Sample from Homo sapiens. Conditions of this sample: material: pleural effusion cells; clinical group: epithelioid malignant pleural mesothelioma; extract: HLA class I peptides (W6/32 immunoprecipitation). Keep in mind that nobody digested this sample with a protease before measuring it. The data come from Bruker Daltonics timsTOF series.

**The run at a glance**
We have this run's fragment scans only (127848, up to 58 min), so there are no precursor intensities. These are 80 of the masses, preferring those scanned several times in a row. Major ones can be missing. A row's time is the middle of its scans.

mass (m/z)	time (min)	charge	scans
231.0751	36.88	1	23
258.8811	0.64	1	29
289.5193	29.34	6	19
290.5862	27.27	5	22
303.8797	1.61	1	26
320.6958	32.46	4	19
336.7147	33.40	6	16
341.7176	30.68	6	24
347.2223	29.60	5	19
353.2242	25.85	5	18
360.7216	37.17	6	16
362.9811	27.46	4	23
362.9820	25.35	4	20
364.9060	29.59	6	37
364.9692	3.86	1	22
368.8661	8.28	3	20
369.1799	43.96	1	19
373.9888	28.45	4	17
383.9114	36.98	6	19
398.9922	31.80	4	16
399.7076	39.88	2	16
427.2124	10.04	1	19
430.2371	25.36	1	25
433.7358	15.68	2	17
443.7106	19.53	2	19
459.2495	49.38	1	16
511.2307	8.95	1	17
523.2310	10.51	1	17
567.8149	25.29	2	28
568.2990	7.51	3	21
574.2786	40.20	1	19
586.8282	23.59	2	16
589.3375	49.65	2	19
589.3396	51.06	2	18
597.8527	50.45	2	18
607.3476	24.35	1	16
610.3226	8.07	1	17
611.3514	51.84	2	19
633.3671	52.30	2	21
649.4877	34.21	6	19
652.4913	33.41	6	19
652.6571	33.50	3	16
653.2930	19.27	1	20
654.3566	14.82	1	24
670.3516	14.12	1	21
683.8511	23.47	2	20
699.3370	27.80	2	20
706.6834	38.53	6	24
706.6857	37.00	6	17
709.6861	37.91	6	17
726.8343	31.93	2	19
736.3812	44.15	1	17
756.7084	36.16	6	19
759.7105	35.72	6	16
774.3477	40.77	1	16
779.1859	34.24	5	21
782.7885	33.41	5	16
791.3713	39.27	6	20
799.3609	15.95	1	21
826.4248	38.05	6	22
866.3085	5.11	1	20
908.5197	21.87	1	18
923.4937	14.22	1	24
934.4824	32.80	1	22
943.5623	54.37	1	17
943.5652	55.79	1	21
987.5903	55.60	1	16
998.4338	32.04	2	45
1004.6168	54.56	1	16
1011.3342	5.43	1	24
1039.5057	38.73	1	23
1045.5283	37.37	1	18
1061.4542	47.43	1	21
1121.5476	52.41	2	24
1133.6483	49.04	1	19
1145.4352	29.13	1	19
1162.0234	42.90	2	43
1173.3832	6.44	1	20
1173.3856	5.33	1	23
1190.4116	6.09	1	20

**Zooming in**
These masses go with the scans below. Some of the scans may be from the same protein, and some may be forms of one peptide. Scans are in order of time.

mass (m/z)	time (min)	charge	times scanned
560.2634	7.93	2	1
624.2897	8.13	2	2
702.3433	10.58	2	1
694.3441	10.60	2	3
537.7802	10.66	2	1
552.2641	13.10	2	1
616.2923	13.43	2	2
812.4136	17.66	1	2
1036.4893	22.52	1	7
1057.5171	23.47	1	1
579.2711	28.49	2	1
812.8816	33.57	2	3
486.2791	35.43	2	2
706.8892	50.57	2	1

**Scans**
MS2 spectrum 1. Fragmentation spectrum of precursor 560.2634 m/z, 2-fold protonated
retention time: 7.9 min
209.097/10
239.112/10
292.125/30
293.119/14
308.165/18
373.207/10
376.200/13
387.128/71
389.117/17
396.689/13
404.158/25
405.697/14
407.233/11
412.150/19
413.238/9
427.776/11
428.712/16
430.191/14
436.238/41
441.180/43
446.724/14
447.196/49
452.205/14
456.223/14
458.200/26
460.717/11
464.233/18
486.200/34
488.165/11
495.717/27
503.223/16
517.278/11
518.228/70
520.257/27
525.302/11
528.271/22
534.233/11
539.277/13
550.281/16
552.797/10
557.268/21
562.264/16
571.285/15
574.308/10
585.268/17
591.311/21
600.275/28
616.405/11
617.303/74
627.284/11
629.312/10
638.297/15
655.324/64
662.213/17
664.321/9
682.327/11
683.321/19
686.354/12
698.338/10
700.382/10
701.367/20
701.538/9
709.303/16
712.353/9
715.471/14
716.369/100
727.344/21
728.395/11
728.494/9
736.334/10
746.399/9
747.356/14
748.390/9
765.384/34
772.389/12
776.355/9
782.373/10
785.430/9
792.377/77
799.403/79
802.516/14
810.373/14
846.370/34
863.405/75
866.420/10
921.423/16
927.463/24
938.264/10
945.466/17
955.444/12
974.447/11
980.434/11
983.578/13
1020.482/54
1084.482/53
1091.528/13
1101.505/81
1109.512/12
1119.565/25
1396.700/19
Likeliest peptide: QQM[+15.9949]VVAHQY
Confidence: 0.99
Interpreted peaks: 716.369 y6, 799.403 y7-CH4SO, 792.377 b7-H2O, 863.405 y7, 617.303 y5, 387.128 b3-NH3, 518.228 y4, 655.324 b6-H2O, 447.196 y3, 486.200 b4-NH3, 846.370 y7-NH3, 292.125 y2-H2O, 600.275 y5-NH3, 404.158 b3, 927.463 y8-CH4SO, 528.271 precursor-CH4SO²⁺, 308.165 int VAH, 585.268 b5-NH3, 921.423 b8-NH3, 503.223 b4, 405.697 b7²⁺, 396.689 b7-H2O²⁺, 407.233 int VVAH, 460.717 b8-H2O²⁺, 974.447 y8-NH3, 239.112 b2-H2O, 746.399 b7-CH4SO

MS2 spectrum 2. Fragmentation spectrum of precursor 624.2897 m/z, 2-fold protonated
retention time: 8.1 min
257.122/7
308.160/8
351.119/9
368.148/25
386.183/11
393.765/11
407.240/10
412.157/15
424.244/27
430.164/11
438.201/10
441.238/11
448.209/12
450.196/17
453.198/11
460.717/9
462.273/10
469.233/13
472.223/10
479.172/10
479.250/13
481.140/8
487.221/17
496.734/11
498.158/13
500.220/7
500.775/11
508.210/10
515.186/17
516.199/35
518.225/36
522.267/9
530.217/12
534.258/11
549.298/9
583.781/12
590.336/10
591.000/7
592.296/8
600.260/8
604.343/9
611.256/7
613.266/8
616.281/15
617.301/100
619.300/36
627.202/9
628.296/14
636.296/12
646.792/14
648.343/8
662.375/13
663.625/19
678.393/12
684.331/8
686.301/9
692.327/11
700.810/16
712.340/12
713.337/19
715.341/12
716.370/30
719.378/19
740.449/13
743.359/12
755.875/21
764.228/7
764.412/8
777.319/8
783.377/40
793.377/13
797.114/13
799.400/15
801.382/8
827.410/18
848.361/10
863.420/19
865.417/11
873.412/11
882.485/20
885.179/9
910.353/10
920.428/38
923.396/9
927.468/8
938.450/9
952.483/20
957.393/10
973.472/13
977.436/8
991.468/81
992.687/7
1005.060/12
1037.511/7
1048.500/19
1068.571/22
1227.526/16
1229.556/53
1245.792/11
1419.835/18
Against scan 1, this peptide measures about 128.05 Da heavier. Recurring here: scan 1's y4, y5, y6 and y7.
Likeliest peptide: QQQM[+15.9949]VVAHQY
Confidence: 0.99
Interpreted peaks: 617.301 y5, 991.468 y8, 783.377 b7-H2O, 920.428 b8-H2O, 518.225 y4, 716.370 y6, 368.148 b3-NH3, 863.420 y7, 713.337 b6-NH3, 1048.500 b9-H2O, 515.186 b4-NH3, 799.400 y7-CH4SO, 712.340 b6-H2O, 430.164 y3-NH3, 407.240 int VVAH, 938.450 b8, 460.717 b8-H2O²⁺, 592.296 precursor-CH4SO²⁺, 927.468 y8-CH4SO, 613.266 b5-H2O, 600.260 y5-NH3, 801.382 b7, 500.220 y4-H2O, 257.122 b2

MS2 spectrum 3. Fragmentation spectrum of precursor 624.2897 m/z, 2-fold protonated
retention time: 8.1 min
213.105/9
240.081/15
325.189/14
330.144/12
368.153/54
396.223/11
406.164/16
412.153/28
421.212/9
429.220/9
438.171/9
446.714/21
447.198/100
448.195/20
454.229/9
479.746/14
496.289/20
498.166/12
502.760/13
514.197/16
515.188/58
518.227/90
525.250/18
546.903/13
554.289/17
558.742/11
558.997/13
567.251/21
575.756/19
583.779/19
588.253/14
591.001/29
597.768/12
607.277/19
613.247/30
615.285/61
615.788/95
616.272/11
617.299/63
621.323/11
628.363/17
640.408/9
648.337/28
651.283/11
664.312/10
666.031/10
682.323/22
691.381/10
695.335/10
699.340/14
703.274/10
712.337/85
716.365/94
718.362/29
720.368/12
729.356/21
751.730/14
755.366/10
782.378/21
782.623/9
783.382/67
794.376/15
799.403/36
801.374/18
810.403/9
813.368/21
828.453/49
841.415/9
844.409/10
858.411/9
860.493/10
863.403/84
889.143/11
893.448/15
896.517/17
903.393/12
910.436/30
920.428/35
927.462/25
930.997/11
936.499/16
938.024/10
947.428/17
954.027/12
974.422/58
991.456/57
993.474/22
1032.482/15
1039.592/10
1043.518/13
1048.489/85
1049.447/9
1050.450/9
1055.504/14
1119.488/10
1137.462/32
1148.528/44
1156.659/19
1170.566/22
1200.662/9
Same precursor as scan 2 and at about the same time. Shared peaks include scan 2's b7, y4, y5, y6, y7 and y8.
Likeliest peptide: QQQM[+15.9949]VVAHQY
Confidence: 0.99
Interpreted peaks: 447.198 y3, 615.788 precursor-NH3²⁺, 716.365 y6, 518.227 y4, 712.337 b6-H2O, 1048.489 b9-H2O, 863.403 y7, 783.382 b7-H2O, 617.299 y5, 615.285 precursor-H2O²⁺, 974.422 y8-NH3, 515.188 b4-NH3, 991.456 y8, 368.153 b3-NH3, 799.403 y7-CH4SO, 920.428 b8-H2O, 927.462 y8-CH4SO, 448.195 y3 isotope, 801.374 b7, 525.250 b9-NH3²⁺, 514.197 b4-H2O, 1055.504 y9-CH4SO, 699.340 y6-NH3, 1119.488 y9, 1050.450 b9-NH3 isotope, 1049.447 b9-NH3

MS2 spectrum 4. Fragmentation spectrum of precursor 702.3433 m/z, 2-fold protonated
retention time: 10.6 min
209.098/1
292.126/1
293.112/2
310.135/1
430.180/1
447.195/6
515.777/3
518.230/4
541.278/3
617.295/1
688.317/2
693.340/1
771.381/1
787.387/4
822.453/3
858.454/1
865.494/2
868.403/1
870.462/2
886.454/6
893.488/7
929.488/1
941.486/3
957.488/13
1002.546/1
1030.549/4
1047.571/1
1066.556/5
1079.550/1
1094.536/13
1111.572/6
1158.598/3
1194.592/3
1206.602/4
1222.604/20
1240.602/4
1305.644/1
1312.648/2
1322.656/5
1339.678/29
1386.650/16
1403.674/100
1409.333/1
Compared with scan 2, this peptide measures about 156.11 Da heavier. Recurring here: that scan's y4 and y5. Moved by the same mass: that scan's b7 to 957.488 (b8 here), b8 to 1094.536 (b9 here).
Likeliest peptide: RQQQM[+15.9949]VVAHQY
Confidence: 0.99
Interpreted peaks: 1403.674 precursor, 1222.604 b10, 1094.536 b9, 957.488 b8, 893.488 b8-CH4SO, 886.454 b7, 447.195 y3, 1066.556 a9, 518.230 y4, 1030.549 b9-CH4SO, 787.387 b6, 1158.598 b10-CH4SO, 1194.592 a10, 822.453 b7-CH4SO, 541.278 b4, 688.317 b5, 293.112 y2-NH3, 617.295 y5, 929.488 a8, 858.454 a7, 310.135 y2, 693.340 precursor-H2O²⁺, 292.126 y2-H2O, 430.180 y3-NH3

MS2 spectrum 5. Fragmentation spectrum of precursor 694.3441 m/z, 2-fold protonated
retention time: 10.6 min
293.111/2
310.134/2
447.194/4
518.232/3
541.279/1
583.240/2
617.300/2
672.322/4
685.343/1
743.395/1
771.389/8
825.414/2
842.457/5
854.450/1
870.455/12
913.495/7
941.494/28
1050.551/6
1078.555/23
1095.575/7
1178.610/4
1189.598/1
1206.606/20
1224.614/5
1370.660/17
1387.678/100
Relative to scan 4, the neutral mass is about 16.00 Da lighter. The peaks in common include that scan's b4, y2, y3, y4 and y5. Shifted by that mass: scan 4's b5 to 672.322, b6 to 771.389, b7 to 870.455, b8 to 941.494, b9 to 1078.555.
Likeliest peptide: RQQQMVVAHQY
Confidence: 0.99
Interpreted peaks: 1387.678 precursor, 941.494 b8, 1078.555 b9, 1206.606 b10, 870.455 b7, 771.389 b6, 913.495 a8, 1050.551 a9, 842.457 a7, 1178.610 a10, 447.194 y3, 672.322 b5, 518.232 y4, 293.111 y2-NH3, 310.134 y2, 617.300 y5, 685.343 precursor-H2O²⁺, 743.395 a6, 541.279 b4

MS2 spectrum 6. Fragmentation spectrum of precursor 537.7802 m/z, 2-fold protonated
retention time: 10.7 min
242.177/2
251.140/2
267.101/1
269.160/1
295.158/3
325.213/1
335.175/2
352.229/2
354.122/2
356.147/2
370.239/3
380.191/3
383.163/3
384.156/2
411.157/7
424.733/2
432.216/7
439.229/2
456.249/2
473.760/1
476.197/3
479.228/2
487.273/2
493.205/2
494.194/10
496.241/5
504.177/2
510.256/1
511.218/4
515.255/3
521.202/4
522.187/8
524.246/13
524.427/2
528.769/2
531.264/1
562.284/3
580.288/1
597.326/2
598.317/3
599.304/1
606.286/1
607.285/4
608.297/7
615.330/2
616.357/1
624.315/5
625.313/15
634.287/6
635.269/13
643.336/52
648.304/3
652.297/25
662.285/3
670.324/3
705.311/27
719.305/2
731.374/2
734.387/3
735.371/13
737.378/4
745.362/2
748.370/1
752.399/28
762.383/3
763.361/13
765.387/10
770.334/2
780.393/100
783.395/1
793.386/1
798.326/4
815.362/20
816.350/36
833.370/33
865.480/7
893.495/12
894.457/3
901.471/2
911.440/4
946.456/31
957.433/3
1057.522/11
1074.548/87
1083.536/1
Likeliest peptide: KIQGSEHLY
Confidence: 0.99
Interpreted peaks: 780.393 b7, 1074.548 precursor, 643.336 b6, 816.350 y7-NH3, 833.370 y7, 946.456 y8, 752.399 a7, 705.311 y6, 815.362 y7-H2O, 625.313 b6-H2O, 763.361 b7-NH3, 893.495 b8, 411.157 int GSEH, 865.480 a8, 432.216 y3, 295.158 y2, 648.304 y5, 380.191 int EHL, 370.239 b3, 762.383 b7-H2O, 352.229 b3-H2O, 528.769 precursor-H2O²⁺, 242.177 b2, 267.101 int EH

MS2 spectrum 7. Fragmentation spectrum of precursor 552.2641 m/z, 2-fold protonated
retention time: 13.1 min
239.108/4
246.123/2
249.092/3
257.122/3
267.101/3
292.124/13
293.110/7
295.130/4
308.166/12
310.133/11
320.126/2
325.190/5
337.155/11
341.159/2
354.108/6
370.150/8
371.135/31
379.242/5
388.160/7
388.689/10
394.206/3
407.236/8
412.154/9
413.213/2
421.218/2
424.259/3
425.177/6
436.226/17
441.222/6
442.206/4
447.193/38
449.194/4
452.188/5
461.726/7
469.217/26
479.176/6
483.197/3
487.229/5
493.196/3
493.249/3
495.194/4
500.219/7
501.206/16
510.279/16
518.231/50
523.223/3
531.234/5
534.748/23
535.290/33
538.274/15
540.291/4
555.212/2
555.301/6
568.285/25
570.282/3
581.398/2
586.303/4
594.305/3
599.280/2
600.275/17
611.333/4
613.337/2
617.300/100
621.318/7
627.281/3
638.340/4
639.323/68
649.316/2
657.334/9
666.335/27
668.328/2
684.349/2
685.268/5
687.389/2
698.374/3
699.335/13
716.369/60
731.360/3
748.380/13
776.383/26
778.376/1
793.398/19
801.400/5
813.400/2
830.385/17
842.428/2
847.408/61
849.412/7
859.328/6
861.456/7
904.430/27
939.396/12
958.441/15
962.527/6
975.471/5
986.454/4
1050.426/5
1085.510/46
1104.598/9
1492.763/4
Against scan 1, this peptide measures about 16.00 Da lighter. The peaks in common include that scan's y3, y4, y5 and y6. Moved by the same mass: that scan's b3 to 388.160, b4 to 487.229, y7 to 847.408.
Likeliest peptide: QQMVVAHQY
Confidence: 0.99
Interpreted peaks: 617.300 y5, 639.323 b6-H2O, 847.408 y7, 716.369 y6, 518.231 y4, 447.193 y3, 371.135 b3-NH3, 904.430 b8-H2O, 469.217 b4-H2O, 776.383 b7-H2O, 568.285 b5-H2O, 436.226 int VAHQ, 600.275 y5-NH3, 830.385 y7-NH3, 501.206 y4-NH3, 958.441 y8-NH3, 292.124 y2-H2O, 699.335 y6-NH3, 308.166 int VAH, 337.155 int AHQ, 310.133 y2, 388.689 b7-H2O²⁺, 657.334 b6, 370.150 b3-H2O, 407.236 int VVAH, 293.110 y2-NH3, 500.219 y4-H2O, 388.160 b3, 461.726 b8²⁺, 487.229 b4, 975.471 y8, 586.303 b5, 239.108 b2-H2O, 257.122 b2

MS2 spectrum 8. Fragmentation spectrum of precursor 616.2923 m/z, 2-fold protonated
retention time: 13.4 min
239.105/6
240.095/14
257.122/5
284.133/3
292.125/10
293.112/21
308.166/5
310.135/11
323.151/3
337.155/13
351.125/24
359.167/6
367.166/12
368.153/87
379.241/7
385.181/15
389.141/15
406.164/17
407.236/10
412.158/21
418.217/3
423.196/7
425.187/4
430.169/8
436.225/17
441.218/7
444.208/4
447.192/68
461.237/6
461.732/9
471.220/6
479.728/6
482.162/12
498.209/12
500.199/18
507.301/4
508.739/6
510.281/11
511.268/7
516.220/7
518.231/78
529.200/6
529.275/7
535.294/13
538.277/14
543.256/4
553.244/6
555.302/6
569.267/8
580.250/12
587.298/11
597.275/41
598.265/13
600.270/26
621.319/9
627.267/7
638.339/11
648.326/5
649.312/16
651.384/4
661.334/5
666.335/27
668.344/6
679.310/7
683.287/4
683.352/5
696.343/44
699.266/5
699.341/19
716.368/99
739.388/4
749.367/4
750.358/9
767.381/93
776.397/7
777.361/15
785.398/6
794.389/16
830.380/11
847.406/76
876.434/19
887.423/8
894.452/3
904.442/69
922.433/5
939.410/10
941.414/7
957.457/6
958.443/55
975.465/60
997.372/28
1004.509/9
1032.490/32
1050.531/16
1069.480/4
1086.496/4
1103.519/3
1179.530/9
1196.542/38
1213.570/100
Against scan 2, the neutral mass is about 15.99 Da lighter. Shared peaks include scan 2's b2, y4 and y6. Shifted by that mass: scan 2's b7 to 785.398, y7 to 847.406, y8 to 975.465.
Likeliest peptide: QQQMVVAHQY
Confidence: 0.99
Interpreted peaks: 716.368 y6, 767.381 b7-H2O, 368.153 b3-NH3, 518.231 y4, 847.406 y7, 904.442 b8-H2O, 447.192 y3, 975.465 y8, 958.443 y8-NH3, 696.343 b6-H2O, 597.275 b5-H2O, 1032.490 b9-H2O, 600.270 y5-NH3, 293.112 y2-NH3, 699.341 y6-NH3, 436.225 int VAHQ, 385.181 b3, 240.095 b2-NH3, 337.155 int AHQ, 598.265 b5-NH3, 367.166 b3-H2O, 498.209 b4-H2O, 830.380 y7-NH3, 310.135 y2, 407.236 int VVAH, 292.125 y2-H2O, 461.732 b8²⁺, 430.169 y3-NH3, 516.220 b4, 359.167 int QMV, 785.398 b7, 479.728 y8-NH3²⁺, 308.166 int VAH, 257.122 b2, 1086.496 y9-NH3, 1103.519 y9

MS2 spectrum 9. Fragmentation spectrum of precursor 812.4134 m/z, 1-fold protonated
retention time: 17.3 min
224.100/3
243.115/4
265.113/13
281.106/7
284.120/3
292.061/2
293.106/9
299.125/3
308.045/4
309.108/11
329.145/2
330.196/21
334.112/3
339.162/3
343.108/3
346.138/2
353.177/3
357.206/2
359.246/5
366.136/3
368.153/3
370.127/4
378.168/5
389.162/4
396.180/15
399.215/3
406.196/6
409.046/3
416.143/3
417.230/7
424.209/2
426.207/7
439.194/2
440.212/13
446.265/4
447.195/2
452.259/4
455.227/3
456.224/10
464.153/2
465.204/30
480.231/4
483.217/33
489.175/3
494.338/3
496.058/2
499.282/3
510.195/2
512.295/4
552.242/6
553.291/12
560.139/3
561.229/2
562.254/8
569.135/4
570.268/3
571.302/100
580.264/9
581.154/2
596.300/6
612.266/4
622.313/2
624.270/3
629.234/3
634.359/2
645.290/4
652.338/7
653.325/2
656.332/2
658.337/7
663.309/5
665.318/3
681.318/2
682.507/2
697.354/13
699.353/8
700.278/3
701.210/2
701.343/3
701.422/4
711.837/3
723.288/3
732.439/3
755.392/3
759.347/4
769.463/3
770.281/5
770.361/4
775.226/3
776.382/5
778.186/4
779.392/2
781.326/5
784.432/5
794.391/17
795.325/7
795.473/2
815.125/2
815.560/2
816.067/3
Likeliest peptide: GPSPGSPTL
Confidence: 0.99
Interpreted peaks: 571.302 y6, 483.217 b6, 465.204 b6-H2O, 330.196 y3, 794.391 precursor-H2O, 396.180 b5, 440.212 int PGSPT, 553.291 y6-H2O, 580.264 b7, 562.254 b7-H2O, 417.230 y4, 658.337 y7, 378.168 b5-H2O, 663.309 b8-H2O, 455.227 a6, 339.162 b4, 755.392 y8, 399.215 y4-H2O, 653.325 a8, 329.145 int SPGS, 681.318 b8

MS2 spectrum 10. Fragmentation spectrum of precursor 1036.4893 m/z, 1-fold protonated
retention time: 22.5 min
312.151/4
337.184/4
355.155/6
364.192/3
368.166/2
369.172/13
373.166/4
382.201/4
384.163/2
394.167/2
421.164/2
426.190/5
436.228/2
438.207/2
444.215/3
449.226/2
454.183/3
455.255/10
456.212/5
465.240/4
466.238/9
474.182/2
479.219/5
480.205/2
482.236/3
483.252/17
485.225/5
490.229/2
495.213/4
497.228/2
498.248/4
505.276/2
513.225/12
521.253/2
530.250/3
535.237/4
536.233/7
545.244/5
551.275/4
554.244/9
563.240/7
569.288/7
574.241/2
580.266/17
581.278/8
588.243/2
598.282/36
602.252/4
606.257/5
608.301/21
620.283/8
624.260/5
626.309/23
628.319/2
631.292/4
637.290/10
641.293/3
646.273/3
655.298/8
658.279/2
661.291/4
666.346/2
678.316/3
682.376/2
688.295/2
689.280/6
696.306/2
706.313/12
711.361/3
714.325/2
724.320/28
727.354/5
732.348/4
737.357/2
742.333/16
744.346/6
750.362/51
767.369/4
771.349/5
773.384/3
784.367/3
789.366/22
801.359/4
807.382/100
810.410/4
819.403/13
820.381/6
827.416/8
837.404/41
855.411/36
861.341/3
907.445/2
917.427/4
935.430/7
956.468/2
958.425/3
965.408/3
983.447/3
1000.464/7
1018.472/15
Likeliest peptide: TQGPVDGSLY
Confidence: 0.99
Interpreted peaks: 807.382 y8, 750.362 y7, 837.404 b9-H2O, 598.282 b6, 855.411 b9, 724.320 b8-H2O, 789.366 y8-H2O, 483.252 b5, 580.266 b6-H2O, 742.333 b8, 1018.472 precursor-H2O, 369.172 int GPVD, 455.255 a5, 637.290 b7-H2O, 554.244 y5, 581.278 b6-H2O isotope, 827.416 a9, 655.298 b7, 536.233 y5-H2O, 935.430 y9, 569.288 int PVDGSL, 456.212 int PVDGS, 465.240 b5-H2O, 732.348 y7-H2O, 917.427 y9-H2O, 373.166 int DGSL, 312.151 int PVD, 382.201 y3

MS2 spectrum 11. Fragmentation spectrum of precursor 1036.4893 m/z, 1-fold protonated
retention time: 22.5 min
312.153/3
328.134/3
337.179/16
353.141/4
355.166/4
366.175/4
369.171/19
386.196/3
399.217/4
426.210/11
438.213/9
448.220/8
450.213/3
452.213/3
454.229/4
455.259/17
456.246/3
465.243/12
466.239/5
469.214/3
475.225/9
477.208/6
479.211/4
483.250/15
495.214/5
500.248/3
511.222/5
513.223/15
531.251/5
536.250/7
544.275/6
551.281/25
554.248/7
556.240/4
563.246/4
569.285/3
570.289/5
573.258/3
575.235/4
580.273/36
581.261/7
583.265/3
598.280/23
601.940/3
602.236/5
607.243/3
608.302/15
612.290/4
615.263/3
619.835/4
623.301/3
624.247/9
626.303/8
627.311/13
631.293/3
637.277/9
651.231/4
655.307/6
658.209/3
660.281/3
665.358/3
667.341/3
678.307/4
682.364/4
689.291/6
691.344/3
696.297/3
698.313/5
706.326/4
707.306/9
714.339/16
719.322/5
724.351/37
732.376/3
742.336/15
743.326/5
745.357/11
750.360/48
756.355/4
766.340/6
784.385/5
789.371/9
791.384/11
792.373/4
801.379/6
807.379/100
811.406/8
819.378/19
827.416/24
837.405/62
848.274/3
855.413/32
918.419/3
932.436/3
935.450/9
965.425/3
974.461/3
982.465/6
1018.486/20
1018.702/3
The same precursor as scan 10 and at about the same time. Recurring here: scan 10's b6, b7, b8, b9, y5, y7, y8 and y9.
Likeliest peptide: TQGPVDGSLY
Confidence: 0.99
Interpreted peaks: 807.379 y8, 837.405 b9-H2O, 750.360 y7, 724.351 b8-H2O, 580.273 b6-H2O, 855.413 b9, 827.416 a9, 598.280 b6, 1018.486 precursor-H2O, 369.171 int GPVD, 455.259 a5, 714.339 a8, 742.336 b8, 483.250 b5, 627.311 a7, 465.243 b5-H2O, 637.277 b7-H2O, 935.450 y9, 789.371 y8-H2O, 554.248 y5, 581.261 b6-NH3, 536.250 y5-H2O, 655.307 b7, 570.289 a6, 466.239 b5-NH3, 732.376 y7-H2O, 918.419 y9-NH3, 312.153 int PVD, 569.285 int PVDGSL

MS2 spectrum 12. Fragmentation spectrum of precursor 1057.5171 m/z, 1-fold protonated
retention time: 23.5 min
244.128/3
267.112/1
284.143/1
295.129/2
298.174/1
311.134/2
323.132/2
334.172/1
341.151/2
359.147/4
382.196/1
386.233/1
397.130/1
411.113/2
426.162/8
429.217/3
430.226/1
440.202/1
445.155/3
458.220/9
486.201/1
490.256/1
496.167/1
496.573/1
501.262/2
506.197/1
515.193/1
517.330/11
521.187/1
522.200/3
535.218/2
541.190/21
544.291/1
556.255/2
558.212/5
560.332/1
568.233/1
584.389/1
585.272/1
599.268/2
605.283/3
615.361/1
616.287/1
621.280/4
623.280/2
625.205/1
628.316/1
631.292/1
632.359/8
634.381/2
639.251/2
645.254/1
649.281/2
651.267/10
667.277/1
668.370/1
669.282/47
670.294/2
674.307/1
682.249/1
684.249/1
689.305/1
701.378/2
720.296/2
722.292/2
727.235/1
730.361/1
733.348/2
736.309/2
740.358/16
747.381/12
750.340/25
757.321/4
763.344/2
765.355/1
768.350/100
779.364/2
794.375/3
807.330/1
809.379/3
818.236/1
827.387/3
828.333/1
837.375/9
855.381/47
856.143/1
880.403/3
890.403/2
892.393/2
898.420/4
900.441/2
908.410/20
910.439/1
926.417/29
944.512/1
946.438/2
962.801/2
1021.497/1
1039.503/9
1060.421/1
Likeliest peptide: FYDDKVSAL
Confidence: 0.99
Interpreted peaks: 768.350 b6, 855.381 b7, 669.282 b5, 926.417 b8, 750.340 b6-H2O, 541.190 b4, 908.410 b8-H2O, 740.358 a6, 747.381 y7, 517.330 y5, 651.267 b5-H2O, 458.220 int DDKV, 837.375 b7-H2O, 1039.503 precursor-H2O, 632.359 y6, 426.162 b3, 898.420 a8, 359.147 int DDK, 827.387 a7, 244.128 int DK, 311.134 b2, 670.294 b5 isotope, 430.226 int DKVS, 386.233 int KVSA, 730.361 y7-NH3, 910.439 y8

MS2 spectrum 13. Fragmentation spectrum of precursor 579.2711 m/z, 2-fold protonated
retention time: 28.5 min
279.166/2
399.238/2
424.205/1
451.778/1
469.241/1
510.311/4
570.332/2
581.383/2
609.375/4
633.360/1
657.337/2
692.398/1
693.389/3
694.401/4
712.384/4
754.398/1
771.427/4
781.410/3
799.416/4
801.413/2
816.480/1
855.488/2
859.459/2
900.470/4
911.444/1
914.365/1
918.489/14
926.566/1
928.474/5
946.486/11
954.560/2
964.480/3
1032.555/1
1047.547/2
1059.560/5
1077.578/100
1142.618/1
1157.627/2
Likeliest peptide: no confident match

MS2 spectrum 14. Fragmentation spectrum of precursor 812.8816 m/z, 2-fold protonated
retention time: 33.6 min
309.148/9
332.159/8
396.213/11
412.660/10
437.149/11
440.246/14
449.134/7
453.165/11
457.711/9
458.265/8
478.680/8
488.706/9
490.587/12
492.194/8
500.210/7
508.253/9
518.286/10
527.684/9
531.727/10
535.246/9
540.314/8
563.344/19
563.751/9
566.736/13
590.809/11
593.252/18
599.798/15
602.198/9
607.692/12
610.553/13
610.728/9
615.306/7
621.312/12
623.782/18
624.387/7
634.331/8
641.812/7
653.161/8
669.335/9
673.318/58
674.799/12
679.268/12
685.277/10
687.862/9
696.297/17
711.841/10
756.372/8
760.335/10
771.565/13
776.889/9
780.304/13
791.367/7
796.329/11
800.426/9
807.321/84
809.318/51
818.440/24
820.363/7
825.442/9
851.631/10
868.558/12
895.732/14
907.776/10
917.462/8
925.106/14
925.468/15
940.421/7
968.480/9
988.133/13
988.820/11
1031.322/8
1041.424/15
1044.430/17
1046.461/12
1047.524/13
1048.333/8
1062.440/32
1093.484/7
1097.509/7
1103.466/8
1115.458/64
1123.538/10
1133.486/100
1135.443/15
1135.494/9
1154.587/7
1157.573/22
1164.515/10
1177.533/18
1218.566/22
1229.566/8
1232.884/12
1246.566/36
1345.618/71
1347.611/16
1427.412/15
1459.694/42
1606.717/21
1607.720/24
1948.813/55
Likeliest peptide: AEHDPEQPASAIVNF
Confidence: 0.99
Interpreted peaks: 1133.486 b11, 807.321 b7, 1345.618 b13, 1115.458 b11-H2O, 673.318 b13²⁺, 1459.694 b14, 1246.566 b12, 1062.440 b10, 818.440 y8, 1218.566 a12, 623.782 b12²⁺, 1044.430 b10-H2O, 440.246 int PASAI, 679.268 b6, 453.165 b4, 531.727 b10²⁺, 800.426 y8-H2O, 1229.566 b12-NH3, 1154.587 y11-H2O

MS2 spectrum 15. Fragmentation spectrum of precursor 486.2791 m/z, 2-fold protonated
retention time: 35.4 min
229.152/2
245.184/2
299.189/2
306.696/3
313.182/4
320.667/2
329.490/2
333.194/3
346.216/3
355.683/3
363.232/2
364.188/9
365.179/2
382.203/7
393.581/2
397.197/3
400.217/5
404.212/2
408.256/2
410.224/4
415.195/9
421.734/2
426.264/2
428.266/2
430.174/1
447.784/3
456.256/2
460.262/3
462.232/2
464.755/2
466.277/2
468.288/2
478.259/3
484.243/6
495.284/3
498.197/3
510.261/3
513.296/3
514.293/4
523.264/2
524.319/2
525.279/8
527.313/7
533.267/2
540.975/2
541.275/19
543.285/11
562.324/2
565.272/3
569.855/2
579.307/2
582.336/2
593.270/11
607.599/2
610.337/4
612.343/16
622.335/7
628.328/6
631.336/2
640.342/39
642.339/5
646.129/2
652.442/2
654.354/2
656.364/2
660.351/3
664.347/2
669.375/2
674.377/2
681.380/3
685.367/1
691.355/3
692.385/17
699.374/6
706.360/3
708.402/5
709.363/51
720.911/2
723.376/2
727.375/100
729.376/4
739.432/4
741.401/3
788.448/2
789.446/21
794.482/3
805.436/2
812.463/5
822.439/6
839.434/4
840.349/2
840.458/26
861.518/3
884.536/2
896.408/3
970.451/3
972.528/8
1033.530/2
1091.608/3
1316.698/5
Likeliest peptide: SPKPMVSLL
Confidence: 0.99
Interpreted peaks: 727.375 b7, 709.363 b7-H2O, 640.342 b6, 840.458 b8, 541.275 b5, 612.343 a6, 415.195 int PMVS, 364.188 b7²⁺, 622.335 b6-H2O, 822.439 b8-H2O, 699.374 a7, 812.463 a8, 313.182 b3, 410.224 b4, 355.683 b7-NH3²⁺, 523.264 b5-H2O, 456.256 int KPMV, 320.667 b6²⁺, 245.184 y2, 884.536 y8, 562.324 y5

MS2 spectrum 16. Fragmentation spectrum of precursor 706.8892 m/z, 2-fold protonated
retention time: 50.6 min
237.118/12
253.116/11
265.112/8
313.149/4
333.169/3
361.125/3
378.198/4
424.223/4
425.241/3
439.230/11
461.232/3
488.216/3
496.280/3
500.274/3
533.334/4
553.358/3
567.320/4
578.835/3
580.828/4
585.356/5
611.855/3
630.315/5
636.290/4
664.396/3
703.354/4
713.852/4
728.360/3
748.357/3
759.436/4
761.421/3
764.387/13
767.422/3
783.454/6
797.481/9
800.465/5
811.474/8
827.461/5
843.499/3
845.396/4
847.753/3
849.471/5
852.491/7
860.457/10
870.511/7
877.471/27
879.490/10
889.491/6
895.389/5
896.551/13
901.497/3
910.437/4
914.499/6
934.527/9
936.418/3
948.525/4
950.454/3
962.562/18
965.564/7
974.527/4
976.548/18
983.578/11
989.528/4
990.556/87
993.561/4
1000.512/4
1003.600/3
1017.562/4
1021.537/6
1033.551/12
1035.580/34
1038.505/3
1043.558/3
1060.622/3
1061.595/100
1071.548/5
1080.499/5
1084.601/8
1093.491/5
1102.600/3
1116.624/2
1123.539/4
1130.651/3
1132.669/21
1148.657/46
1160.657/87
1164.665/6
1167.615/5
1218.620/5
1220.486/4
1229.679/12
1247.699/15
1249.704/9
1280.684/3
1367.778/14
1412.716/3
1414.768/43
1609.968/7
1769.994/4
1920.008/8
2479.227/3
Likeliest peptide: TYITERIIAVSF
Confidence: 0.99
Interpreted peaks: 1061.595 b9, 990.556 b8, 1160.657 b10, 1148.657 y10, 1035.580 y9, 877.471 b7, 1132.669 a10, 962.562 a8, 1247.699 b11, 764.387 b6, 1229.679 b11-H2O, 237.118 a2, 253.116 y2, 439.230 b7²⁺, 860.457 b7-NH3, 934.527 y8, 265.112 b2, 849.471 a7, 1017.562 y9-H2O, 580.828 b10²⁺, 378.198 b3, 500.274 int ITER, 461.232 b4-H2O, 1130.651 y10-H2O

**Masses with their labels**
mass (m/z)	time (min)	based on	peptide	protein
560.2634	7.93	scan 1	QQM[+15.9949]VVAHQY	TNS3
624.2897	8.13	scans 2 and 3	QQQM[+15.9949]VVAHQY	TNS3
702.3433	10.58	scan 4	RQQQM[+15.9949]VVAHQY	TNS3
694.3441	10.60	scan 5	RQQQMVVAHQY	TNS3
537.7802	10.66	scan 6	KIQGSEHLY	TNS3
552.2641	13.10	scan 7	QQMVVAHQY	TNS3
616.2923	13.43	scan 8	QQQMVVAHQY	TNS3
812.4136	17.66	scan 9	GPSPGSPTL	TNS3
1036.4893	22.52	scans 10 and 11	TQGPVDGSLY	TNS3
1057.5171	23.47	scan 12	FYDDKVSAL	TNS3
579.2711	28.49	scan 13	unknown	-
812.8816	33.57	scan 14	AEHDPEQPASAIVNF	TNS3
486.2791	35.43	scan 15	SPKPMVSLL	TNS3
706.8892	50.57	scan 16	TYITERIIAVSF	TNS3

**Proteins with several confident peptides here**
- Scans 1, 2, 3, 4, 5, 6, 7, 8, 9, 10, 11, 12, 14, 15 and 16: 10 peptides of Tensin-3 (TNS3, Q68CZ2). These scans cover residues 10-21, 143-151, 304-312, 345-354, 591-601, 685-693, 953-961 and 1419-1433 of its 1445 residues.